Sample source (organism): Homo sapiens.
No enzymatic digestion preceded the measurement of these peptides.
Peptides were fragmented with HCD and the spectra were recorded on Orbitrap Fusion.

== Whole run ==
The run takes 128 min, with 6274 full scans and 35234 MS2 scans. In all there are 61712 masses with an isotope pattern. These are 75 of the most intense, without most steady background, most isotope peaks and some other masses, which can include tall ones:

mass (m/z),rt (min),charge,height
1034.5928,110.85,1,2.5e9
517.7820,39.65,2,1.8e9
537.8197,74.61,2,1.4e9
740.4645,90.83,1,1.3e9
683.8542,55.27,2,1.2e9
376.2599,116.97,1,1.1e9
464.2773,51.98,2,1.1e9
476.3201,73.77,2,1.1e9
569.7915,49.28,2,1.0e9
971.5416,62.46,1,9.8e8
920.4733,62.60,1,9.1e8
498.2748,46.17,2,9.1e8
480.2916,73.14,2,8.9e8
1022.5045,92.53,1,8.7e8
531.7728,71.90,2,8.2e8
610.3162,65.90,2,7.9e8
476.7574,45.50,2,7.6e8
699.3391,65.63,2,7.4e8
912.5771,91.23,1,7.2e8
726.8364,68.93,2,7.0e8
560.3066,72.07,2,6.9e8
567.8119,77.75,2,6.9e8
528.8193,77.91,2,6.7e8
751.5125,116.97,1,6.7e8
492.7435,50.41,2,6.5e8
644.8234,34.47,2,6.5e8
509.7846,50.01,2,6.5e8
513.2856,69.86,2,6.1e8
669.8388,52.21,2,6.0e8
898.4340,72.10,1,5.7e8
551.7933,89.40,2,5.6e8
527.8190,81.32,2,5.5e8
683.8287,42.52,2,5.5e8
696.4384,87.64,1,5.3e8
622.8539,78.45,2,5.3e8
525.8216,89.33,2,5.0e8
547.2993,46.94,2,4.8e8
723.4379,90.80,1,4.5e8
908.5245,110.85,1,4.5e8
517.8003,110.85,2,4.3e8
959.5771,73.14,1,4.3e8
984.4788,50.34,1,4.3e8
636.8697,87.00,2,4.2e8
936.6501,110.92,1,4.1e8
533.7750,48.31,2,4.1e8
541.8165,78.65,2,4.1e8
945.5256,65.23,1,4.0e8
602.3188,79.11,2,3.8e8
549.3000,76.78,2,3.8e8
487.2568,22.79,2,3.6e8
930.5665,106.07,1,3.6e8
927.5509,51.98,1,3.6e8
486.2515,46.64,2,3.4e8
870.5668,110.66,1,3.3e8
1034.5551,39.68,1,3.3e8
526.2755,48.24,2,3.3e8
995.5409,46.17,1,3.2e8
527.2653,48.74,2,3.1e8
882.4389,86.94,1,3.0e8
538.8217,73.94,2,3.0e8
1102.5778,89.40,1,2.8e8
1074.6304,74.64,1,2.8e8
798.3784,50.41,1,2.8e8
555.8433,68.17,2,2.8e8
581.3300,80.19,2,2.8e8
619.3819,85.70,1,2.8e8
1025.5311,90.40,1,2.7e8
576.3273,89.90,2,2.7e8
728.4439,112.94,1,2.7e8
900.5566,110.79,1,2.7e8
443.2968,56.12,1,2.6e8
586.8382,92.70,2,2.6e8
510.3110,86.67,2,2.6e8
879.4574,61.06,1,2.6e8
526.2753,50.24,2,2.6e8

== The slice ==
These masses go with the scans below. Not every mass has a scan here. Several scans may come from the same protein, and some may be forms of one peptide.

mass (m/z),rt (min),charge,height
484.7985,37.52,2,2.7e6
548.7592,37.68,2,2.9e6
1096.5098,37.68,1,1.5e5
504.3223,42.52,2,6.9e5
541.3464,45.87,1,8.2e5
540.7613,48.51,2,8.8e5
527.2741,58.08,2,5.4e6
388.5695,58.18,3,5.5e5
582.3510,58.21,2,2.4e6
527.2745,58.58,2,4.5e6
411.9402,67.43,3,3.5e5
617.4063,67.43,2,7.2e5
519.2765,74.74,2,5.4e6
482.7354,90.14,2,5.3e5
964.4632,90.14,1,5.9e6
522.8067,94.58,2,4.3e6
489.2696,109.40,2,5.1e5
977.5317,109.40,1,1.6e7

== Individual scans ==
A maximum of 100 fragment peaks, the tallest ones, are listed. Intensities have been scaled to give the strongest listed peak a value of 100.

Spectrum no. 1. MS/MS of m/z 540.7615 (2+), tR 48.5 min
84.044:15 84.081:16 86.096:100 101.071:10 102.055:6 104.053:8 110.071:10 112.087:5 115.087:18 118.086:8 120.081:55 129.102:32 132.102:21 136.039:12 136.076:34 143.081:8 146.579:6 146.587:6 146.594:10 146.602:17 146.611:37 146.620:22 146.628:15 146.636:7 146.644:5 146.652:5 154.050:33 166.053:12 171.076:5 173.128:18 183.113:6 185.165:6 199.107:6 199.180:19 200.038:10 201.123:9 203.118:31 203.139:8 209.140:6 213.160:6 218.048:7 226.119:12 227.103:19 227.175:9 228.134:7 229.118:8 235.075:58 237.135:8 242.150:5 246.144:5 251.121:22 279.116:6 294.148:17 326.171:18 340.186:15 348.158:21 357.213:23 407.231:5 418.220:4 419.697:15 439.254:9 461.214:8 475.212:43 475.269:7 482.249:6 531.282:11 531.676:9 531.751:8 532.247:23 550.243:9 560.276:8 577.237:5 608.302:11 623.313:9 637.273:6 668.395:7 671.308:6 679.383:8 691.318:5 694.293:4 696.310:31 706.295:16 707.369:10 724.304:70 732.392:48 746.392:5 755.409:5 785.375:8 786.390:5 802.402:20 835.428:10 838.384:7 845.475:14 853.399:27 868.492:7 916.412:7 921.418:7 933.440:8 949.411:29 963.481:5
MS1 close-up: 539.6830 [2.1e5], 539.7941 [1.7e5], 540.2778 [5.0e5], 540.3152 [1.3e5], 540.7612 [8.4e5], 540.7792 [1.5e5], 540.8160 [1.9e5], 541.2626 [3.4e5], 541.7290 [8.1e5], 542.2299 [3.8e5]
Proposed sequence: FMDRSSPQL
Certainty: 0.99
Source protein: cGMP-inhibited 3',5'-cyclic phosphodiesterase 3B (PDE3B, Q13370)
Marked peaks: imm(Q-NH3) = 84.044, imm(L/I) = 86.096, imm(Q) = 101.071, imm(M) = 104.053, imm(R-NH3) = 112.087, imm(F) = 120.081, y1 = 132.102, y2-H2O = 242.150, a2 = 251.121, b2 = 279.116, y3-NH3 = 340.186, y3 = 357.213, b8²⁺ = 475.212, y5 = 531.282, precursor-H2O²⁺ = 531.751, precursor-NH3²⁺ = 532.247, b4 = 550.243, b5 = 637.273, a6 = 696.310, b6-H2O = 706.295, b6 = 724.304, y7-NH3 = 785.375, y7 = 802.402, y8-NH3 = 916.412, a8 = 921.418, y8 = 933.440, b8 = 949.411

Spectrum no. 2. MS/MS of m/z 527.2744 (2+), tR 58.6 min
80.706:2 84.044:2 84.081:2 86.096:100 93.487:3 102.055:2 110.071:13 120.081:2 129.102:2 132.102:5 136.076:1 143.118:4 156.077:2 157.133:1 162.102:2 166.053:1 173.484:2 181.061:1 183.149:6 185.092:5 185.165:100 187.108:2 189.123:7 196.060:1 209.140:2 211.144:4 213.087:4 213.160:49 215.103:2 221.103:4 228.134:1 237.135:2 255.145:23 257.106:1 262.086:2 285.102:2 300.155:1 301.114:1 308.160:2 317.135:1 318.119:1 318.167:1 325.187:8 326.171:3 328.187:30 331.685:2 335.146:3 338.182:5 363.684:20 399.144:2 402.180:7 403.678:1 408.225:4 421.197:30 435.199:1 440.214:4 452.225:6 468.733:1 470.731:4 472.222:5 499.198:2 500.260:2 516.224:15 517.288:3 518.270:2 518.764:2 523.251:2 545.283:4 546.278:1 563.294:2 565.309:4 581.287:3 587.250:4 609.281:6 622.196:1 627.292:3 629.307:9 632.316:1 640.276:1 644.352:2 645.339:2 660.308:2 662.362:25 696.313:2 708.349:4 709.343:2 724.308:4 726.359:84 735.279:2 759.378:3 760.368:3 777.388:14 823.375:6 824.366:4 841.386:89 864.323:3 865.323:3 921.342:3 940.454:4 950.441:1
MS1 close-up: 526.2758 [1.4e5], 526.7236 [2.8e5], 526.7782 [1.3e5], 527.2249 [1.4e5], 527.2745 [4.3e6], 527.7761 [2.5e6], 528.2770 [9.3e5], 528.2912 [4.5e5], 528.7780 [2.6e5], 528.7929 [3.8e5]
Proposed sequence: LVDPLNM[Oxidation]HV
Certainty: 0.99
Source protein: Outer mitochondrial transmembrane helix translocase (ATAD1, Q8NBU5)
Marked peaks: imm(L/I) = 86.096, imm(H) = 110.071, int(PL-CO) = 183.149, int(DP-CO) = 185.092, a2 = 185.165, int(VD-CO) = 187.108, int(PL) = 211.144, int(DP) = 213.087, b2 = 213.160, int(VD) = 215.103, int(LN) = 228.134, y2-H2O = 237.135, y2 = 255.145, int(M[Oxidation]H-CO) = 257.106, int(NM[Oxidation]) = 262.086, int(M[Oxidation]H) = 285.102, int(PLN) = 325.187, int(DPL) = 326.171, b3 = 328.187, y6-CH4SO²⁺ = 331.685, y3-CH4SO = 338.182, y6²⁺ = 363.684, int(NM[Oxidation]H) = 399.144, y3 = 402.180, y7²⁺ = 421.197, int(DPLN) = 440.214, y4-CH4SO = 452.225, b8²⁺ = 468.733, y8²⁺ = 470.731, int(PLNM[Oxidation]) = 472.222, y4-NH3 = 499.198, y4 = 516.224, precursor-H2O²⁺ = 518.270, precursor-NH3²⁺ = 518.764, y5-CH4SO = 565.309, int(PLNM[Oxidation]H) = 609.281, y5 = 629.307, y6-CH4SO = 662.362, y6 = 726.359, y7-CH4SO = 777.388, y7-H2O = 823.375, y7-NH3 = 824.366, y7 = 841.386, y8 = 940.454

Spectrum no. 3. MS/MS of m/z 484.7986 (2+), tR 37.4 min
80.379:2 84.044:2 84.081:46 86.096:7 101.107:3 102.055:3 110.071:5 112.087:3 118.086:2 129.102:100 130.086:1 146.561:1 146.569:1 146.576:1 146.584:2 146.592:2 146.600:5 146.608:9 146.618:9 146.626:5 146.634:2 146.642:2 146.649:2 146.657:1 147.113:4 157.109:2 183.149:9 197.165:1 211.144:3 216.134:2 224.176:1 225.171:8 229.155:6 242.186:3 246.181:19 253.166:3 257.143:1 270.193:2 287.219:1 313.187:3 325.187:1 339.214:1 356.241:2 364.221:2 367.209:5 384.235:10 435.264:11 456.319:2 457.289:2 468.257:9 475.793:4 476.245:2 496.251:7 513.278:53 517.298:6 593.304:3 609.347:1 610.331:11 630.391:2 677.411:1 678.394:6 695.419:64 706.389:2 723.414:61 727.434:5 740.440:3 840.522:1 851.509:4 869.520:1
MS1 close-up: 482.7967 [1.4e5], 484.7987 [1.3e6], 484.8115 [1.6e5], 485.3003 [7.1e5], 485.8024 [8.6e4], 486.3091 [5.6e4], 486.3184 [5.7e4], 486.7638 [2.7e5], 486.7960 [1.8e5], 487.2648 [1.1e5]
Proposed sequence: RLNEPIKV
Certainty: 0.99
Source protein: Structural maintenance of chromosomes protein 4 (SMC4, Q9NTJ3)
Marked peaks: imm(E-H2O) = 84.044, imm(K-NH3) = 84.081, imm(L/I) = 86.096, imm(K) = 101.107, imm(E) = 102.055, imm(R-NH3) = 112.087, y1 = 118.086, y2-NH3 = 229.155, y2 = 246.181, b2-NH3 = 253.166, b4²⁺ = 257.143, b2 = 270.193, a3 = 356.241, b3-NH3 = 367.209, b3 = 384.235, y4 = 456.319, precursor-H2O²⁺ = 475.793, b4-NH3 = 496.251, b4 = 513.278, b5-NH3 = 593.304, b5 = 610.331, a6 = 695.419, b6-NH3 = 706.389, b6 = 723.414, b7 = 851.509

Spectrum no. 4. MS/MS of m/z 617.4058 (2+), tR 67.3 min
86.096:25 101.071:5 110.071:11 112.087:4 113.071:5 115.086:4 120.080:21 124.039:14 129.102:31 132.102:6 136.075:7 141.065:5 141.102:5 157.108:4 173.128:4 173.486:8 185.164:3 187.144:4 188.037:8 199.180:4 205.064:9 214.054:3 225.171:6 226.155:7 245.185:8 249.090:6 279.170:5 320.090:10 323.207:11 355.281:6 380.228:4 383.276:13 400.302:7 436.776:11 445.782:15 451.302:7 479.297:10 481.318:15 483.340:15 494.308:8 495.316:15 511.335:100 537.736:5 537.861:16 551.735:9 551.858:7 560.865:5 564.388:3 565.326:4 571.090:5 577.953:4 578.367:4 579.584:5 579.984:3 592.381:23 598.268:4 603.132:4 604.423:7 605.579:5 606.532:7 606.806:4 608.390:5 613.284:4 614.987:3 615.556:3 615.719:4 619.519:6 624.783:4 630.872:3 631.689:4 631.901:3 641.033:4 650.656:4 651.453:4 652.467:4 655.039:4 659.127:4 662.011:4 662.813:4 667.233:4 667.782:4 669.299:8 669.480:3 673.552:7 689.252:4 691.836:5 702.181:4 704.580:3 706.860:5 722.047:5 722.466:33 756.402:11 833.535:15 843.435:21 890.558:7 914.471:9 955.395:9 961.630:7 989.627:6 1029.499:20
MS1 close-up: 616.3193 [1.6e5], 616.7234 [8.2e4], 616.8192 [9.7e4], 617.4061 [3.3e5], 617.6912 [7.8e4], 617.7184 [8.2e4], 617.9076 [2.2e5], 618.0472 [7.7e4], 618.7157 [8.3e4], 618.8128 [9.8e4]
Proposed sequence: RLLQPPKGVLL
Certainty: 0.99
Source protein: Outer mitochondrial transmembrane helix translocase (ATAD1, Q8NBU5)
Marked peaks: imm(L/I) = 86.096, imm(Q) = 101.071, imm(R-NH3) = 112.087, y1 = 132.102, y2 = 245.185, int(PPK) = 323.207, a3 = 355.281, int(PPKG) = 380.228, b3 = 383.276, b8-H2O²⁺ = 436.776, b8²⁺ = 445.782, int(PPKGV) = 479.297, a4 = 483.340, b4-NH3 = 494.308, b9²⁺ = 495.316, b4 = 511.335, b10²⁺ = 551.858, int(PPKGVL) = 592.381, b5 = 608.390, b7 = 833.535, b8 = 890.558, a9 = 961.630, b9 = 989.627

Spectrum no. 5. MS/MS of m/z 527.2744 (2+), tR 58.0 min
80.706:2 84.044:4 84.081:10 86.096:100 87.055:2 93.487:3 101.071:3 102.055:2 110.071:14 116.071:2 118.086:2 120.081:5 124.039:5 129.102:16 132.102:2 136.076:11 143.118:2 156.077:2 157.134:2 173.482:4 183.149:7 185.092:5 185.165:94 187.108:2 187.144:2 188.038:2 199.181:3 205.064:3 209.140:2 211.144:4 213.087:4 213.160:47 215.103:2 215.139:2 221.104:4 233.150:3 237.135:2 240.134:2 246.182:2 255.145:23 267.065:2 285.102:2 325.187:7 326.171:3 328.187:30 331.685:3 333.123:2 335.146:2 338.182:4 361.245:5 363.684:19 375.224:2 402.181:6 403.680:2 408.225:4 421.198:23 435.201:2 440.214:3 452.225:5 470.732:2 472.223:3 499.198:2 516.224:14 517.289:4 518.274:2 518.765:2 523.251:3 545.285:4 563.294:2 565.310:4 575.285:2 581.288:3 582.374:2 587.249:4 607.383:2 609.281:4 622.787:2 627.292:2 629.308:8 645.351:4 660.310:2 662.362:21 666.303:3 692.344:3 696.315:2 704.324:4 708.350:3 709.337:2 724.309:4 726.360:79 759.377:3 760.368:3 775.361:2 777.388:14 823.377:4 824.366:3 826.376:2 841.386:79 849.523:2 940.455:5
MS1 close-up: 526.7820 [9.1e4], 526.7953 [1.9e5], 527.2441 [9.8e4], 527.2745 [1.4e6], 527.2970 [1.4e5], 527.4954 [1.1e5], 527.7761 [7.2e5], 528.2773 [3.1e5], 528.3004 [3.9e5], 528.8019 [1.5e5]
Same precursor as scan 2. Recurring here: scan 2's y4, y5, y6, y6²⁺, y7, y7²⁺, y8 and y8²⁺.
Proposed sequence: LVDPLNM[Oxidation]HV
Certainty: 0.99
Source protein: Outer mitochondrial transmembrane helix translocase (ATAD1, Q8NBU5)
Marked peaks: imm(L/I) = 86.096, imm(N) = 87.055, imm(H) = 110.071, y1 = 118.086, int(PL-CO) = 183.149, int(DP-CO) = 185.092, a2 = 185.165, int(VD-CO) = 187.108, int(PL) = 211.144, int(DP) = 213.087, b2 = 213.160, int(VD) = 215.103, y2-H2O = 237.135, y2 = 255.145, int(M[Oxidation]H) = 285.102, int(PLN) = 325.187, int(DPL) = 326.171, b3 = 328.187, y6-CH4SO²⁺ = 331.685, y3-CH4SO = 338.182, y6²⁺ = 363.684, y3 = 402.181, y7²⁺ = 421.198, int(DPLN) = 440.214, y4-CH4SO = 452.225, y8²⁺ = 470.732, int(PLNM[Oxidation]) = 472.223, y4-NH3 = 499.198, y4 = 516.224, precursor-H2O²⁺ = 518.274, precursor-NH3²⁺ = 518.765, y5-CH4SO = 565.310, int(PLNM[Oxidation]H) = 609.281, y5 = 629.308, y6-CH4SO = 662.362, y6-NH3 = 709.337, y6 = 726.360, y7-CH4SO = 777.388, y7-H2O = 823.377, y7-NH3 = 824.366, y7 = 841.386, y8 = 940.455

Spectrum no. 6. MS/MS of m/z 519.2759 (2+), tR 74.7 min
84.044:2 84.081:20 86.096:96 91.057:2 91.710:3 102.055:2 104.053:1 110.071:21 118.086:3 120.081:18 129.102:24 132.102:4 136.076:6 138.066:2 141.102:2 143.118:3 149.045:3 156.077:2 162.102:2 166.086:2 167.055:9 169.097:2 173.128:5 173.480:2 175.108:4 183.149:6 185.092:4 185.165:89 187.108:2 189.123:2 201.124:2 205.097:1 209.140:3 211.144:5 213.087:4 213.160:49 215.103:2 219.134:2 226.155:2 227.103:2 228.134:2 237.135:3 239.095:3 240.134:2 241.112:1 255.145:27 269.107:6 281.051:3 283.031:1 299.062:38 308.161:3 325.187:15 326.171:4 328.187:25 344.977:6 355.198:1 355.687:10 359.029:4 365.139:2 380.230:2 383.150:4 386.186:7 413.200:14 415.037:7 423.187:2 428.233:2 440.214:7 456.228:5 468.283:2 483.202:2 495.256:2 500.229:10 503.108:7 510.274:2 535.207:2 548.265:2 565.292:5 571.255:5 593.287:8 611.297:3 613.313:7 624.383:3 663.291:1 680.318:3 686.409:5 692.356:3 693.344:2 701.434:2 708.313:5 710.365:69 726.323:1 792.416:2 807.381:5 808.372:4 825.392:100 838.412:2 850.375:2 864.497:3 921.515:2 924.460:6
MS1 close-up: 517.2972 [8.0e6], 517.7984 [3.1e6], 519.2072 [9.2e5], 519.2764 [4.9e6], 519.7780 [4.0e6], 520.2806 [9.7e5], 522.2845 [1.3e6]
Against scan 2, the neutral mass is about 16.00 Da lighter. Shared peaks include that scan's b2, b3 and y2. Moved by the same mass, divided by the ion's charge: scan 2's y3 to 386.186, y4 to 500.229, y5 to 613.313, y6 to 710.365, y6²⁺ to 355.687.
Proposed sequence: LVDPLNMHV
Certainty: 0.99
Source protein: Outer mitochondrial transmembrane helix translocase (ATAD1, Q8NBU5)
Marked peaks: imm(L/I) = 86.096, imm(M) = 104.053, imm(H) = 110.071, y1 = 118.086, int(PL-CO) = 183.149, int(DP-CO) = 185.092, a2 = 185.165, int(VD-CO) = 187.108, int(PL) = 211.144, int(DP) = 213.087, b2 = 213.160, int(VD) = 215.103, int(LN) = 228.134, y2-H2O = 237.135, int(MH-CO) = 241.112, y2 = 255.145, int(MH) = 269.107, int(PLN) = 325.187, int(DPL) = 326.171, b3 = 328.187, y6²⁺ = 355.687, int(NMH) = 383.150, y3 = 386.186, y7²⁺ = 413.200, int(DPLN) = 440.214, int(PLNM) = 456.228, y4-NH3 = 483.202, y4 = 500.229, precursor-H2O²⁺ = 510.274, int(PLNMH) = 593.287, y5 = 613.313, y6-NH3 = 693.344, y6 = 710.365, y7-H2O = 807.381, y7-NH3 = 808.372, y7 = 825.392, y8 = 924.460

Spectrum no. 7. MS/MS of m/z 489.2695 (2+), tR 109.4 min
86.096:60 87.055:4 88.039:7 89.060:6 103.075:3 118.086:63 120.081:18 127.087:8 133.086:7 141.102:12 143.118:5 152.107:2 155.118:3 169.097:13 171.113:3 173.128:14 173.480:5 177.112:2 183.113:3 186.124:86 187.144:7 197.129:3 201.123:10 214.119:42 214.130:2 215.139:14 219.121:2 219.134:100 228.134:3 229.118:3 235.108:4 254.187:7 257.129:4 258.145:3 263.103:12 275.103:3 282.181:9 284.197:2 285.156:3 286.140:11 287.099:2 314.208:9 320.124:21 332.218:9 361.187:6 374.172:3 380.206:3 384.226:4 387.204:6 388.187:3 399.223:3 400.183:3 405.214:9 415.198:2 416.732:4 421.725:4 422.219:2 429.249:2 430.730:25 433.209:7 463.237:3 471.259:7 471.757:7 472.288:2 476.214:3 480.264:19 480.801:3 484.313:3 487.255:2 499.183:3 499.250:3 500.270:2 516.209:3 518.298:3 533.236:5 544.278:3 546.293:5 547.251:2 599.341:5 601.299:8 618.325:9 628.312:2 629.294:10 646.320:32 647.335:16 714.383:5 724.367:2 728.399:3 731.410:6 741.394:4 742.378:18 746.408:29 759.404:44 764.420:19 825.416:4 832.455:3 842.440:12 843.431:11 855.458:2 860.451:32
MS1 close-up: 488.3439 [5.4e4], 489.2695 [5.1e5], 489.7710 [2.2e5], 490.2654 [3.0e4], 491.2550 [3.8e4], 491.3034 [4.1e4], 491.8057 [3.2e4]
Proposed sequence: NVFDGLLTV
Certainty: 0.99
Source protein: Two pore channel protein 2 (TPCN2, Q8NHX9)
Marked peaks: imm(L/I) = 86.096, a1 = 87.055, imm(D) = 88.039, y1 = 118.086, imm(F) = 120.081, int(GL-CO) = 143.118, int(GL) = 171.113, a2 = 186.124, int(LT-CO) = 187.144, int(LT-H2O) = 197.129, y2-H2O = 201.123, b2 = 214.119, int(LT) = 215.139, y2 = 219.134, int(FD-CO) = 235.108, int(FD) = 263.103, int(GLL) = 284.197, int(DGL) = 286.140, y3-H2O = 314.208, int(FDG) = 320.124, y3 = 332.218, b3 = 361.187, int(DGLL) = 399.223, int(FDGL) = 433.209, b4 = 476.214, precursor-H2O²⁺ = 480.264, y5-H2O = 484.313, b5-NH3 = 516.209, b5 = 533.236, y6-H2O = 599.341, a6 = 618.325, b6-H2O = 628.312, b6-NH3 = 629.294, b6 = 646.320, a7 = 731.410, b7-H2O = 741.394, b7-NH3 = 742.378, y7-H2O = 746.408, b7 = 759.404, y7 = 764.420, a8 = 832.455, b8-H2O = 842.440, b8-NH3 = 843.431, b8 = 860.451

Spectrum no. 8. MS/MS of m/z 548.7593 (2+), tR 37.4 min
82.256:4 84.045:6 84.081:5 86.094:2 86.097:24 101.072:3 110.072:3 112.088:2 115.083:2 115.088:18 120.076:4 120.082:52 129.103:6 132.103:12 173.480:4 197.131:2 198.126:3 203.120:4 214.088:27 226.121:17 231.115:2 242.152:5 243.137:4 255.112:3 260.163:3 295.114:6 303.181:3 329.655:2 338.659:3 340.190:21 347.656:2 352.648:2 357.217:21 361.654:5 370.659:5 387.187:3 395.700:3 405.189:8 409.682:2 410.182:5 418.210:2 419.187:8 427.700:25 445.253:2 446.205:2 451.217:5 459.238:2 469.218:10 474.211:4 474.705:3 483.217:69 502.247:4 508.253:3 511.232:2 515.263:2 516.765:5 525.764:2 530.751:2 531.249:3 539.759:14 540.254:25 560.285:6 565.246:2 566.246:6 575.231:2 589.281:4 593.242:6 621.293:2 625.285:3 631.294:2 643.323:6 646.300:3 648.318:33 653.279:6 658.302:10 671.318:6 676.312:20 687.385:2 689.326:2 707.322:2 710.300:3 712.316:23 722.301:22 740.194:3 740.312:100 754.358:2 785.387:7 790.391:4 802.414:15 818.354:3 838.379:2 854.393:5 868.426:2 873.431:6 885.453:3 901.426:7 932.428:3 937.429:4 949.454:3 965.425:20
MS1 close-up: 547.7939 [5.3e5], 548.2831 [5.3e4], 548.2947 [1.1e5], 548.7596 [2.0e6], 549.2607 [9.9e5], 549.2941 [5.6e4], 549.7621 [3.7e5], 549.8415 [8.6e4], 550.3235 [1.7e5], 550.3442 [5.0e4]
Relative to scan 1, the neutral mass is about 16.00 Da heavier. Recurring here: that scan's y1, y3 and y7. Shifted by that mass: that scan's b2 to 295.114, b4 to 566.246, b5 to 653.279, b6 to 740.312, b8 to 965.425.
Proposed sequence: FM[Oxidation]DRSSPQL
Certainty: 0.99
Source protein: cGMP-inhibited 3',5'-cyclic phosphodiesterase 3B (PDE3B, Q13370)
Marked peaks: imm(Q-NH3) = 84.045, imm(L/I) = 86.097, imm(Q) = 101.072, imm(R-NH3) = 112.088, imm(F) = 120.082, y1 = 132.103, int(PQ-CO) = 198.126, int(PQ) = 226.121, b2-CH4SO = 231.115, y2-H2O = 242.152, y2-NH3 = 243.137, y2 = 260.163, b2 = 295.114, y3-NH3 = 340.190, y3 = 357.217, b6-H2O²⁺ = 361.654, b6²⁺ = 370.659, b7-H2O²⁺ = 410.182, b7²⁺ = 419.187, int(DRSS) = 446.205, b8-H2O²⁺ = 474.211, b8-NH3²⁺ = 474.705, b8²⁺ = 483.217, b4-CH4SO = 502.247, precursor-CH4SO²⁺ = 516.765, precursor-H2O²⁺ = 539.759, precursor-NH3²⁺ = 540.254, b4 = 566.246, b5-CH4SO = 589.281, a5 = 625.285, b5 = 653.279, b6-CH4SO = 676.312, y6 = 687.385, a6 = 712.316, b6-H2O = 722.301, b6 = 740.312, y7-NH3 = 785.387, y7 = 802.414, y8-CH4SO = 885.453, b8-CH4SO = 901.426, y8-NH3 = 932.428, a8 = 937.429, y8 = 949.454, b8 = 965.425

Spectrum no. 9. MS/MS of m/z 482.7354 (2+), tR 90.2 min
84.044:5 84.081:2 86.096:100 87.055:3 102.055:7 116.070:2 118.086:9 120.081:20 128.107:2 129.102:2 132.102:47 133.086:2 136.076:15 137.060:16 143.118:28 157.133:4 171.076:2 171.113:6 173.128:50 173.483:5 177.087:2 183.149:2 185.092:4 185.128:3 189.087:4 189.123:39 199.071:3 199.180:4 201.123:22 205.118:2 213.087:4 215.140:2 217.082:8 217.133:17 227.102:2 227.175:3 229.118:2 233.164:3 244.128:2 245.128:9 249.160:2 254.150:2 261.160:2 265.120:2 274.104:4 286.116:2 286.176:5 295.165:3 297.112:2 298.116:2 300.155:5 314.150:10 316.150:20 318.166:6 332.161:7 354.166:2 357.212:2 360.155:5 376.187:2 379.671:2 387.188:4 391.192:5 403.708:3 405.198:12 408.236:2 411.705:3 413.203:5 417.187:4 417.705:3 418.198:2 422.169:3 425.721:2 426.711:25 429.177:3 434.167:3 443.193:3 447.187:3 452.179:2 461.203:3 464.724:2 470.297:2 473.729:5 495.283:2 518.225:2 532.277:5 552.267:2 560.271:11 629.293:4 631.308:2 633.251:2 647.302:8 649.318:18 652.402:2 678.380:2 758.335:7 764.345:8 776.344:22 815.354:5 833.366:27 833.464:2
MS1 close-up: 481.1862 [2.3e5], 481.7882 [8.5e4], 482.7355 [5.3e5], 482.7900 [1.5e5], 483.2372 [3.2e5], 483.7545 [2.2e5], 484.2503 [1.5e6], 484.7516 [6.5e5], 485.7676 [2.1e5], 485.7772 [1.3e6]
Proposed sequence: SLDPFSEGI
Certainty: 0.99
Source protein: Structural maintenance of chromosomes protein 4 (SMC4, Q9NTJ3)
Marked peaks: imm(E-H2O) = 84.044, imm(L/I) = 86.096, imm(E) = 102.055, imm(F) = 120.081, y1 = 132.102, y2-H2O = 171.113, a2 = 173.128, int(DP-CO) = 185.092, int(SE-CO) = 189.087, y2 = 189.123, int(SE-H2O) = 199.071, b2 = 201.123, int(DP) = 213.087, int(SE) = 217.082, int(PF-CO) = 217.133, int(LD) = 229.118, int(PF) = 245.128, int(SEG) = 274.104, y3-H2O = 300.155, int(PFS-H2O) = 314.150, b3 = 316.150, y3 = 318.166, int(PFS) = 332.161, int(DPF) = 360.155, y4-H2O = 387.188, y4 = 405.198, b4 = 413.203, int(DPFS) = 447.187, int(PFSE) = 461.203, precursor-H2O²⁺ = 473.729, int(PFSEG) = 518.225, a5 = 532.277, y5 = 552.267, b5 = 560.271, b6-H2O = 629.293, y6-H2O = 631.308, b6 = 647.302, y6 = 649.318, b7-H2O = 758.335, y7 = 764.345, b7 = 776.344, b8-H2O = 815.354, b8 = 833.366

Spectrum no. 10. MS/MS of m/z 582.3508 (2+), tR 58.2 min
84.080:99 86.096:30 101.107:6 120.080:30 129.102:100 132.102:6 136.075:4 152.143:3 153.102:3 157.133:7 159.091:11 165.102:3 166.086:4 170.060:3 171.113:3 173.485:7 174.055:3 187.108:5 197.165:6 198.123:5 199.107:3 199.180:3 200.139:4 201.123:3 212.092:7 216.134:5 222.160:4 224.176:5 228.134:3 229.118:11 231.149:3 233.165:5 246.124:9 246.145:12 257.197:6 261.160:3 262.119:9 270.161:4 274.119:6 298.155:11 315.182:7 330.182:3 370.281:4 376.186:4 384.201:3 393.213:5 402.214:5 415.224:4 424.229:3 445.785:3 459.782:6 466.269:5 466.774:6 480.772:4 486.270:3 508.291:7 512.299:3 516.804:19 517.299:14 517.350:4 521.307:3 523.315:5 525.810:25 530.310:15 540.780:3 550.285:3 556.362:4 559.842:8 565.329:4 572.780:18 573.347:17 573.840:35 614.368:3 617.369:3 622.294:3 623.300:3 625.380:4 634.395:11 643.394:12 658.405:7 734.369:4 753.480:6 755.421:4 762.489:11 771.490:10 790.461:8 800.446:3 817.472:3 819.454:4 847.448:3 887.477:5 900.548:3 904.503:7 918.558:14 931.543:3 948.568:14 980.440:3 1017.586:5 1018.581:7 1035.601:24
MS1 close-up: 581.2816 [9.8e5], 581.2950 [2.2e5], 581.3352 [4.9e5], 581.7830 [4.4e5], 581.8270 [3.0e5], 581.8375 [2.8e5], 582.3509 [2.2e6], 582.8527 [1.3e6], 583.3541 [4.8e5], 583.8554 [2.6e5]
Proposed sequence: KSWKKIFNL
Certainty: 0.99
Source protein: Structural maintenance of chromosomes protein 4 (SMC4, Q9NTJ3)
Marked peaks: imm(K-NH3) = 84.080, imm(L/I) = 86.096, a1 = 101.107, imm(F) = 120.080, y1 = 132.102, imm(W) = 159.091, b2-H2O = 198.123, b2-NH3 = 199.107, b2 = 216.134, y2-H2O = 228.134, y2-NH3 = 229.118, int(IF-CO) = 233.165, int(SW-CO) = 246.124, y2 = 246.145, int(KK) = 257.197, int(IF) = 261.160, int(FN) = 262.119, int(SW) = 274.119, int(WK) = 315.182, int(KKI) = 370.281, y3-NH3 = 376.186, b3-H2O = 384.201, y3 = 393.213, b3 = 402.214, b7²⁺ = 459.782, y7-NH3²⁺ = 466.269, b8-NH3²⁺ = 508.291, b4-H2O = 512.299, b8²⁺ = 516.804, int(KKIF) = 517.350, b4 = 530.310, int(WKKI) = 556.362, precursor-H2O²⁺ = 573.347, precursor-NH3²⁺ = 573.840, y5-NH3 = 617.369, y5 = 634.395, b5 = 658.405, b6-H2O = 753.480, y6 = 762.489, b6 = 771.490, b7-H2O = 900.548, b7 = 918.558, y7-NH3 = 931.543, y7 = 948.568, y8-H2O = 1017.586, y8-NH3 = 1018.581, y8 = 1035.601

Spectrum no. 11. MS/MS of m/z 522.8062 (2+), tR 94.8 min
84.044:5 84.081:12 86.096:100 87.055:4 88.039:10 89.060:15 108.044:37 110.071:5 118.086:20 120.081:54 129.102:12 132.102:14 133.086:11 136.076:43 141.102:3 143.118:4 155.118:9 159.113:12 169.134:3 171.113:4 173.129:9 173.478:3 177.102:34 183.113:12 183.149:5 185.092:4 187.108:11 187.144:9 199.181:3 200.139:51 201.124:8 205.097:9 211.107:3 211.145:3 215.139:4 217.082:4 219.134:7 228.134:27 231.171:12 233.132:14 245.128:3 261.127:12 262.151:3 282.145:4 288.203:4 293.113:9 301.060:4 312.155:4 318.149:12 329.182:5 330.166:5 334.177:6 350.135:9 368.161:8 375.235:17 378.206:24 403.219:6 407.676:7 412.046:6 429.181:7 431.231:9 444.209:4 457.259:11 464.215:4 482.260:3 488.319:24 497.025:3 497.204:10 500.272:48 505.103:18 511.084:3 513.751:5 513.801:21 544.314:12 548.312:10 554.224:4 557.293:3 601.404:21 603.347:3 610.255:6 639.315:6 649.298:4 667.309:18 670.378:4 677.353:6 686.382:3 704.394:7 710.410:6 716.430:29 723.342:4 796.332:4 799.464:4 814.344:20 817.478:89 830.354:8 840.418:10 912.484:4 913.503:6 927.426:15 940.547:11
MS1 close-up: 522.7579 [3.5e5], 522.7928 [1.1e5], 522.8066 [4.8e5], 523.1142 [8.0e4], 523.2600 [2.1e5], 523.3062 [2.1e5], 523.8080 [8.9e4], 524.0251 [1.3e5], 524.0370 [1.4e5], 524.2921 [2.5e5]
Proposed sequence: NLTDLISRL
Certainty: 0.99
Source protein: Protein lin-9 homolog (LIN9, Q5TKA1)
Marked peaks: imm(L/I) = 86.096, a1 = 87.055, imm(D) = 88.039, y1 = 132.102, a2 = 200.139, b2-NH3 = 211.107, b2 = 228.134, y2 = 288.203, b3-NH3 = 312.155, b3 = 329.182, int(LTD) = 330.166, y3 = 375.235, b4 = 444.209, b8²⁺ = 457.259, y4 = 488.319, precursor-H2O²⁺ = 513.801, b5 = 557.293, y5 = 601.404, b6 = 670.378, y6 = 716.430, y7-H2O = 799.464, y7 = 817.478, b8 = 913.503
Looks chimeric with: GFYEGIM[Oxidation]LV, charge 2, m/z 522.76; its peaks: y1 = 118.086, b2 = 205.097, y2 = 231.171, b3 = 368.161, y3 = 378.206, b4 = 497.204, y5 = 548.312, b5 = 554.224, b6 = 667.309, y6 = 677.353, b7 = 814.344, y7 = 840.418, b8 = 927.426

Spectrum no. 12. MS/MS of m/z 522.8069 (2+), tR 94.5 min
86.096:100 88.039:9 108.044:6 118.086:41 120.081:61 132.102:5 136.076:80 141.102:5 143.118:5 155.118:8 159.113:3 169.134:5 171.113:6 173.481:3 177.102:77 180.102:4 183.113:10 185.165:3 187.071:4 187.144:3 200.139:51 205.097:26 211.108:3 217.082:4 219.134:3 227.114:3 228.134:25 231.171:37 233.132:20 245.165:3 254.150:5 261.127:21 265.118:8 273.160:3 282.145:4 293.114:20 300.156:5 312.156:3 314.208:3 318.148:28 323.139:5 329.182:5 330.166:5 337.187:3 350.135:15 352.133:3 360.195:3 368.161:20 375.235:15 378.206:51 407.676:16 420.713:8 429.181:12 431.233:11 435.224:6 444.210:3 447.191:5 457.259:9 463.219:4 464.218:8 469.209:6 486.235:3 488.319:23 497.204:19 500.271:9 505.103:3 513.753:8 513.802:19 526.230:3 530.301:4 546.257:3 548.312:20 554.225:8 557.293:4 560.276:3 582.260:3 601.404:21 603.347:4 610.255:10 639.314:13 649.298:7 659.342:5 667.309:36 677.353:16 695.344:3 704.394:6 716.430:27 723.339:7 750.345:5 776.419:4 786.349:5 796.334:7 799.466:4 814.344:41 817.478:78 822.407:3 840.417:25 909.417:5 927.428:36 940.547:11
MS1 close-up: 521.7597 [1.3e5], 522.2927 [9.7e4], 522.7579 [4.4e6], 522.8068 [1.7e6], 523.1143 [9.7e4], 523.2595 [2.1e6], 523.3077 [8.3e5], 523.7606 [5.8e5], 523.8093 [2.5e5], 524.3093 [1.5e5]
Same precursor as scan 11 and at about the same time. The peaks in common include scan 11's b5, b8²⁺, y1, y3, y4, y5, y6 and y7.
Proposed sequence: NLTDLISRL
Certainty: 0.90
Alternatives: INTDLSRIL (0.05)
Another sequence also explains some of the peaks.
Source protein: Protein lin-9 homolog (LIN9, Q5TKA1)
Marked peaks (top candidate): imm(L/I) = 86.096, imm(D) = 88.039, y1 = 132.102, a2 = 200.139, b2-NH3 = 211.108, b2 = 228.134, b3-NH3 = 312.156, int(LIS) = 314.208, b3 = 329.182, int(LTD) = 330.166, y3 = 375.235, b4 = 444.210, b8²⁺ = 457.259, y4 = 488.319, precursor-H2O²⁺ = 513.802, b5 = 557.293, y5 = 601.404, y6 = 716.430, y7-H2O = 799.466, y7 = 817.478
Looks chimeric with: GFYEGIM[Oxidation]LV, charge 2, m/z 522.76; its peaks: y1 = 118.086, b2 = 205.097, y2 = 231.171, b3 = 368.161, y3 = 378.206, b4 = 497.204, y5 = 548.312, b5 = 554.225, b6 = 667.309, y6 = 677.353, b7 = 814.344, y7 = 840.417, b8 = 927.428

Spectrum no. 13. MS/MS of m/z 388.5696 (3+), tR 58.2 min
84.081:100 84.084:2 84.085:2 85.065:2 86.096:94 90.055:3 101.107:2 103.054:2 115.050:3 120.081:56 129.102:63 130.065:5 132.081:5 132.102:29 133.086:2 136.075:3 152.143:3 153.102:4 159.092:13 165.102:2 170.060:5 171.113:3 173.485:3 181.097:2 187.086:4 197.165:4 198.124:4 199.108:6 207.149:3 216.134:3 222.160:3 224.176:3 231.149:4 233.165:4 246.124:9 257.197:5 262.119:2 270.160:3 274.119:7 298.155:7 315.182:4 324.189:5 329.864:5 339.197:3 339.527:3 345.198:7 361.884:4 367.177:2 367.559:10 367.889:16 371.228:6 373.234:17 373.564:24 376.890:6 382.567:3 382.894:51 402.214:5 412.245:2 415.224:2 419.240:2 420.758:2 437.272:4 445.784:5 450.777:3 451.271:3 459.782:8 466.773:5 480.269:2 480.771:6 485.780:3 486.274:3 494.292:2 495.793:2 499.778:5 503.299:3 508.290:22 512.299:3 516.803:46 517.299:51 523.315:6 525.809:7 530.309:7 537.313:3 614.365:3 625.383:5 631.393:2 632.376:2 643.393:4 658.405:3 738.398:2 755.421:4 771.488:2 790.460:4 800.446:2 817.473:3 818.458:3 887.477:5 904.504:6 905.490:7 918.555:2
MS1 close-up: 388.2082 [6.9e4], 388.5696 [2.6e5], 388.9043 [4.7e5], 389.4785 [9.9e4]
Same neutral mass as scan 10, at another charge and at about the same time. The peaks in common include that scan's b3, b4, b5, b6, b7, b7²⁺, b8²⁺ and y1.
Proposed sequence: KSWKKIFNL
Certainty: 0.99
Source protein: Structural maintenance of chromosomes protein 4 (SMC4, Q9NTJ3)
Marked peaks: imm(K-NH3) = 84.081, imm(L/I) = 86.096, a1 = 101.107, imm(F) = 120.081, y1 = 132.102, imm(W) = 159.092, b2-H2O = 198.124, b2-NH3 = 199.108, b2 = 216.134, int(SW-CO) = 246.124, int(KK) = 257.197, int(FN) = 262.119, int(SW) = 274.119, int(WK) = 315.182, y6-NH3²⁺ = 373.234, precursor-H2O³⁺ = 382.567, precursor-NH3³⁺ = 382.894, b3 = 402.214, b7-H2O²⁺ = 450.777, b7-NH3²⁺ = 451.271, b7²⁺ = 459.782, int(KIFN) = 503.299, b8-NH3²⁺ = 508.290, b4-H2O = 512.299, b8²⁺ = 516.803, b4 = 530.309, b5 = 658.405, b6 = 771.488, b7 = 918.555

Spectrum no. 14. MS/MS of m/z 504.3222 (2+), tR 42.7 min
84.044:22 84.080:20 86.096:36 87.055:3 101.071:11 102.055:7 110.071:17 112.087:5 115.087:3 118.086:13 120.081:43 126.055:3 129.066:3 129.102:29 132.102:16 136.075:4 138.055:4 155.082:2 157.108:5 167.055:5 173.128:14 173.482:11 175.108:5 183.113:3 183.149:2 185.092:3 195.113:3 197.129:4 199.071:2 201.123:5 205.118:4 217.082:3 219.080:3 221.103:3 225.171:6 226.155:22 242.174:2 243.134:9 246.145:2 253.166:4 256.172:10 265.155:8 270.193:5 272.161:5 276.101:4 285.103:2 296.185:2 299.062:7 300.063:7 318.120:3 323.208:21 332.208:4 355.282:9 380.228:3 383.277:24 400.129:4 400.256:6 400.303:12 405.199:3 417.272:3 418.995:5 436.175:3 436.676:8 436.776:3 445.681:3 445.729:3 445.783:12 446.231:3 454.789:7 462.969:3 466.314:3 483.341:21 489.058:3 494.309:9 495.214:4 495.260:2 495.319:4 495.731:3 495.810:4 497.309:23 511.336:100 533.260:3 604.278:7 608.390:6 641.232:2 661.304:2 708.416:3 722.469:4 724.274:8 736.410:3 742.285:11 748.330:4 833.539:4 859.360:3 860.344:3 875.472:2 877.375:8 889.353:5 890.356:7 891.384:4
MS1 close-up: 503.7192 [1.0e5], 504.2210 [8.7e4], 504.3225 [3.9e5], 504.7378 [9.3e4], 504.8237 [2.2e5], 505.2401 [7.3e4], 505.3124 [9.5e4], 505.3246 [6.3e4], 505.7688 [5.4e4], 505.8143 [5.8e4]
Compared with scan 4, this peptide measures about 226.17 Da lighter. Recurring here: scan 4's b3, b4, b5, b7 and b8²⁺.
Proposed sequence: RLLQPPKGV
Certainty: 0.99
Source protein: Outer mitochondrial transmembrane helix translocase (ATAD1, Q8NBU5)
Marked peaks: imm(Q-NH3) = 84.044, imm(K-NH3) = 84.080, imm(L/I) = 86.096, imm(Q) = 101.071, imm(R-NH3) = 112.087, y1 = 118.086, y2 = 175.108, b2-NH3 = 253.166, b4²⁺ = 256.172, b2 = 270.193, b5-NH3²⁺ = 296.185, int(PPK) = 323.208, a3 = 355.282, int(PPKG) = 380.228, b3 = 383.277, y4 = 400.256, b7²⁺ = 417.272, b8-H2O²⁺ = 436.776, b8²⁺ = 445.783, a4 = 483.341, b4-NH3 = 494.309, precursor-H2O²⁺ = 495.319, precursor-NH3²⁺ = 495.810, y5 = 497.309, b4 = 511.336, b5 = 608.390, b7 = 833.539

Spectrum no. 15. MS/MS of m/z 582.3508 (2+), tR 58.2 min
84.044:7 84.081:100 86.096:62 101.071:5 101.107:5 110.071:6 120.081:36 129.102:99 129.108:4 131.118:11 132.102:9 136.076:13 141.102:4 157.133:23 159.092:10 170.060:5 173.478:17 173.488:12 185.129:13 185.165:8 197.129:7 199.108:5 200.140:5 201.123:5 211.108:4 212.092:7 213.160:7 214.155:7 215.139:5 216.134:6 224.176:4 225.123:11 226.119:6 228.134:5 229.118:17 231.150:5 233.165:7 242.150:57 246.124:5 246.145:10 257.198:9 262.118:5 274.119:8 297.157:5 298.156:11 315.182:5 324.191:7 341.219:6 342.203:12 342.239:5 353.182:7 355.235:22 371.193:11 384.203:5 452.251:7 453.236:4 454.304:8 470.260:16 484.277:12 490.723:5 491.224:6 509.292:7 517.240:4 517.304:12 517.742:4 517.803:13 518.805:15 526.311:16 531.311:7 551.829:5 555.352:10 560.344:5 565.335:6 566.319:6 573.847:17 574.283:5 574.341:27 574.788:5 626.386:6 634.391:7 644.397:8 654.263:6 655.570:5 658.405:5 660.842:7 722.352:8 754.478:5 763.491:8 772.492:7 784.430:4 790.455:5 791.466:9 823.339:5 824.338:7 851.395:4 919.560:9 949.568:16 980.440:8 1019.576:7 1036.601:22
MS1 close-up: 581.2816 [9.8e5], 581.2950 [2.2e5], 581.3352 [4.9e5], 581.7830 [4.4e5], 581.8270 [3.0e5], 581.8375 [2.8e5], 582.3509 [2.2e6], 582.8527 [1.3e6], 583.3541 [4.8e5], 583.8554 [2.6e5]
The same precursor as scan 10 and at about the same time. Shared peaks include scan 10's b2, b5, y1, y2 and y5.
Proposed sequence: KSWKKIFNL
Certainty: 0.98
Source protein: Structural maintenance of chromosomes protein 4 (SMC4, Q9NTJ3)
Marked peaks: imm(K-NH3) = 84.081, imm(L/I) = 86.096, a1 = 101.107, imm(F) = 120.081, y1 = 132.102, imm(W) = 159.092, b2-NH3 = 199.108, b2 = 216.134, y2-H2O = 228.134, y2-NH3 = 229.118, y2 = 246.145, b3-H2O = 384.203, y8-H2O²⁺ = 509.292, y5 = 634.391, b5 = 658.405

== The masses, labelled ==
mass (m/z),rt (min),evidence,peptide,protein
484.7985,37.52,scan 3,RLNEPIKV,SMC4
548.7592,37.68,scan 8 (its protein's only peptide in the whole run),FM[Oxidation]DRSSPQL,PDE3B (rests on one peptide)
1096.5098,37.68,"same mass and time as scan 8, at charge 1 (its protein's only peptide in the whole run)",FM[Oxidation]DRSSPQL,PDE3B (rests on one peptide)
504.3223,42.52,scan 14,RLLQPPKGV,ATAD1
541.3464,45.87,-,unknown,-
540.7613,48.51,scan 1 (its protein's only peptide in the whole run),FMDRSSPQL,PDE3B (rests on one peptide)
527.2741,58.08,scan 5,LVDPLNM[Oxidation]HV,ATAD1
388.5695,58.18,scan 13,KSWKKIFNL,SMC4
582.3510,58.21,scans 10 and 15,KSWKKIFNL,SMC4
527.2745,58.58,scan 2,LVDPLNM[Oxidation]HV,ATAD1
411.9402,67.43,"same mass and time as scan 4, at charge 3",RLLQPPKGVLL,ATAD1
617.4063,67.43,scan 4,RLLQPPKGVLL,ATAD1
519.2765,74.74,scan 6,LVDPLNMHV,ATAD1
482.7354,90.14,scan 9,SLDPFSEGI,SMC4
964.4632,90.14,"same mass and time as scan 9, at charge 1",SLDPFSEGI,SMC4
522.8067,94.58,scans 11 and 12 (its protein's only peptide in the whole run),NLTDLISRL,LIN9 (rests on one peptide)
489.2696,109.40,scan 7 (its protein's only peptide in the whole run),NVFDGLLTV,TPCN2 (rests on one peptide)
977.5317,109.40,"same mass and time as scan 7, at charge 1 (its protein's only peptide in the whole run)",NVFDGLLTV,TPCN2 (rests on one peptide)

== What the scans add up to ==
- Scans 2, 4, 5, 6 and 14: 3 peptides of Outer mitochondrial transmembrane helix translocase (ATAD1, Q8NBU5). These scans cover residues 80-88 and 121-131 of its 361 residues.
- Scans 3, 9, 10, 13 and 15: 3 peptides of Structural maintenance of chromosomes protein 4 (SMC4, Q9NTJ3). These scans cover residues 262-269, 1166-1174 and 1183-1191 of its 1288 residues.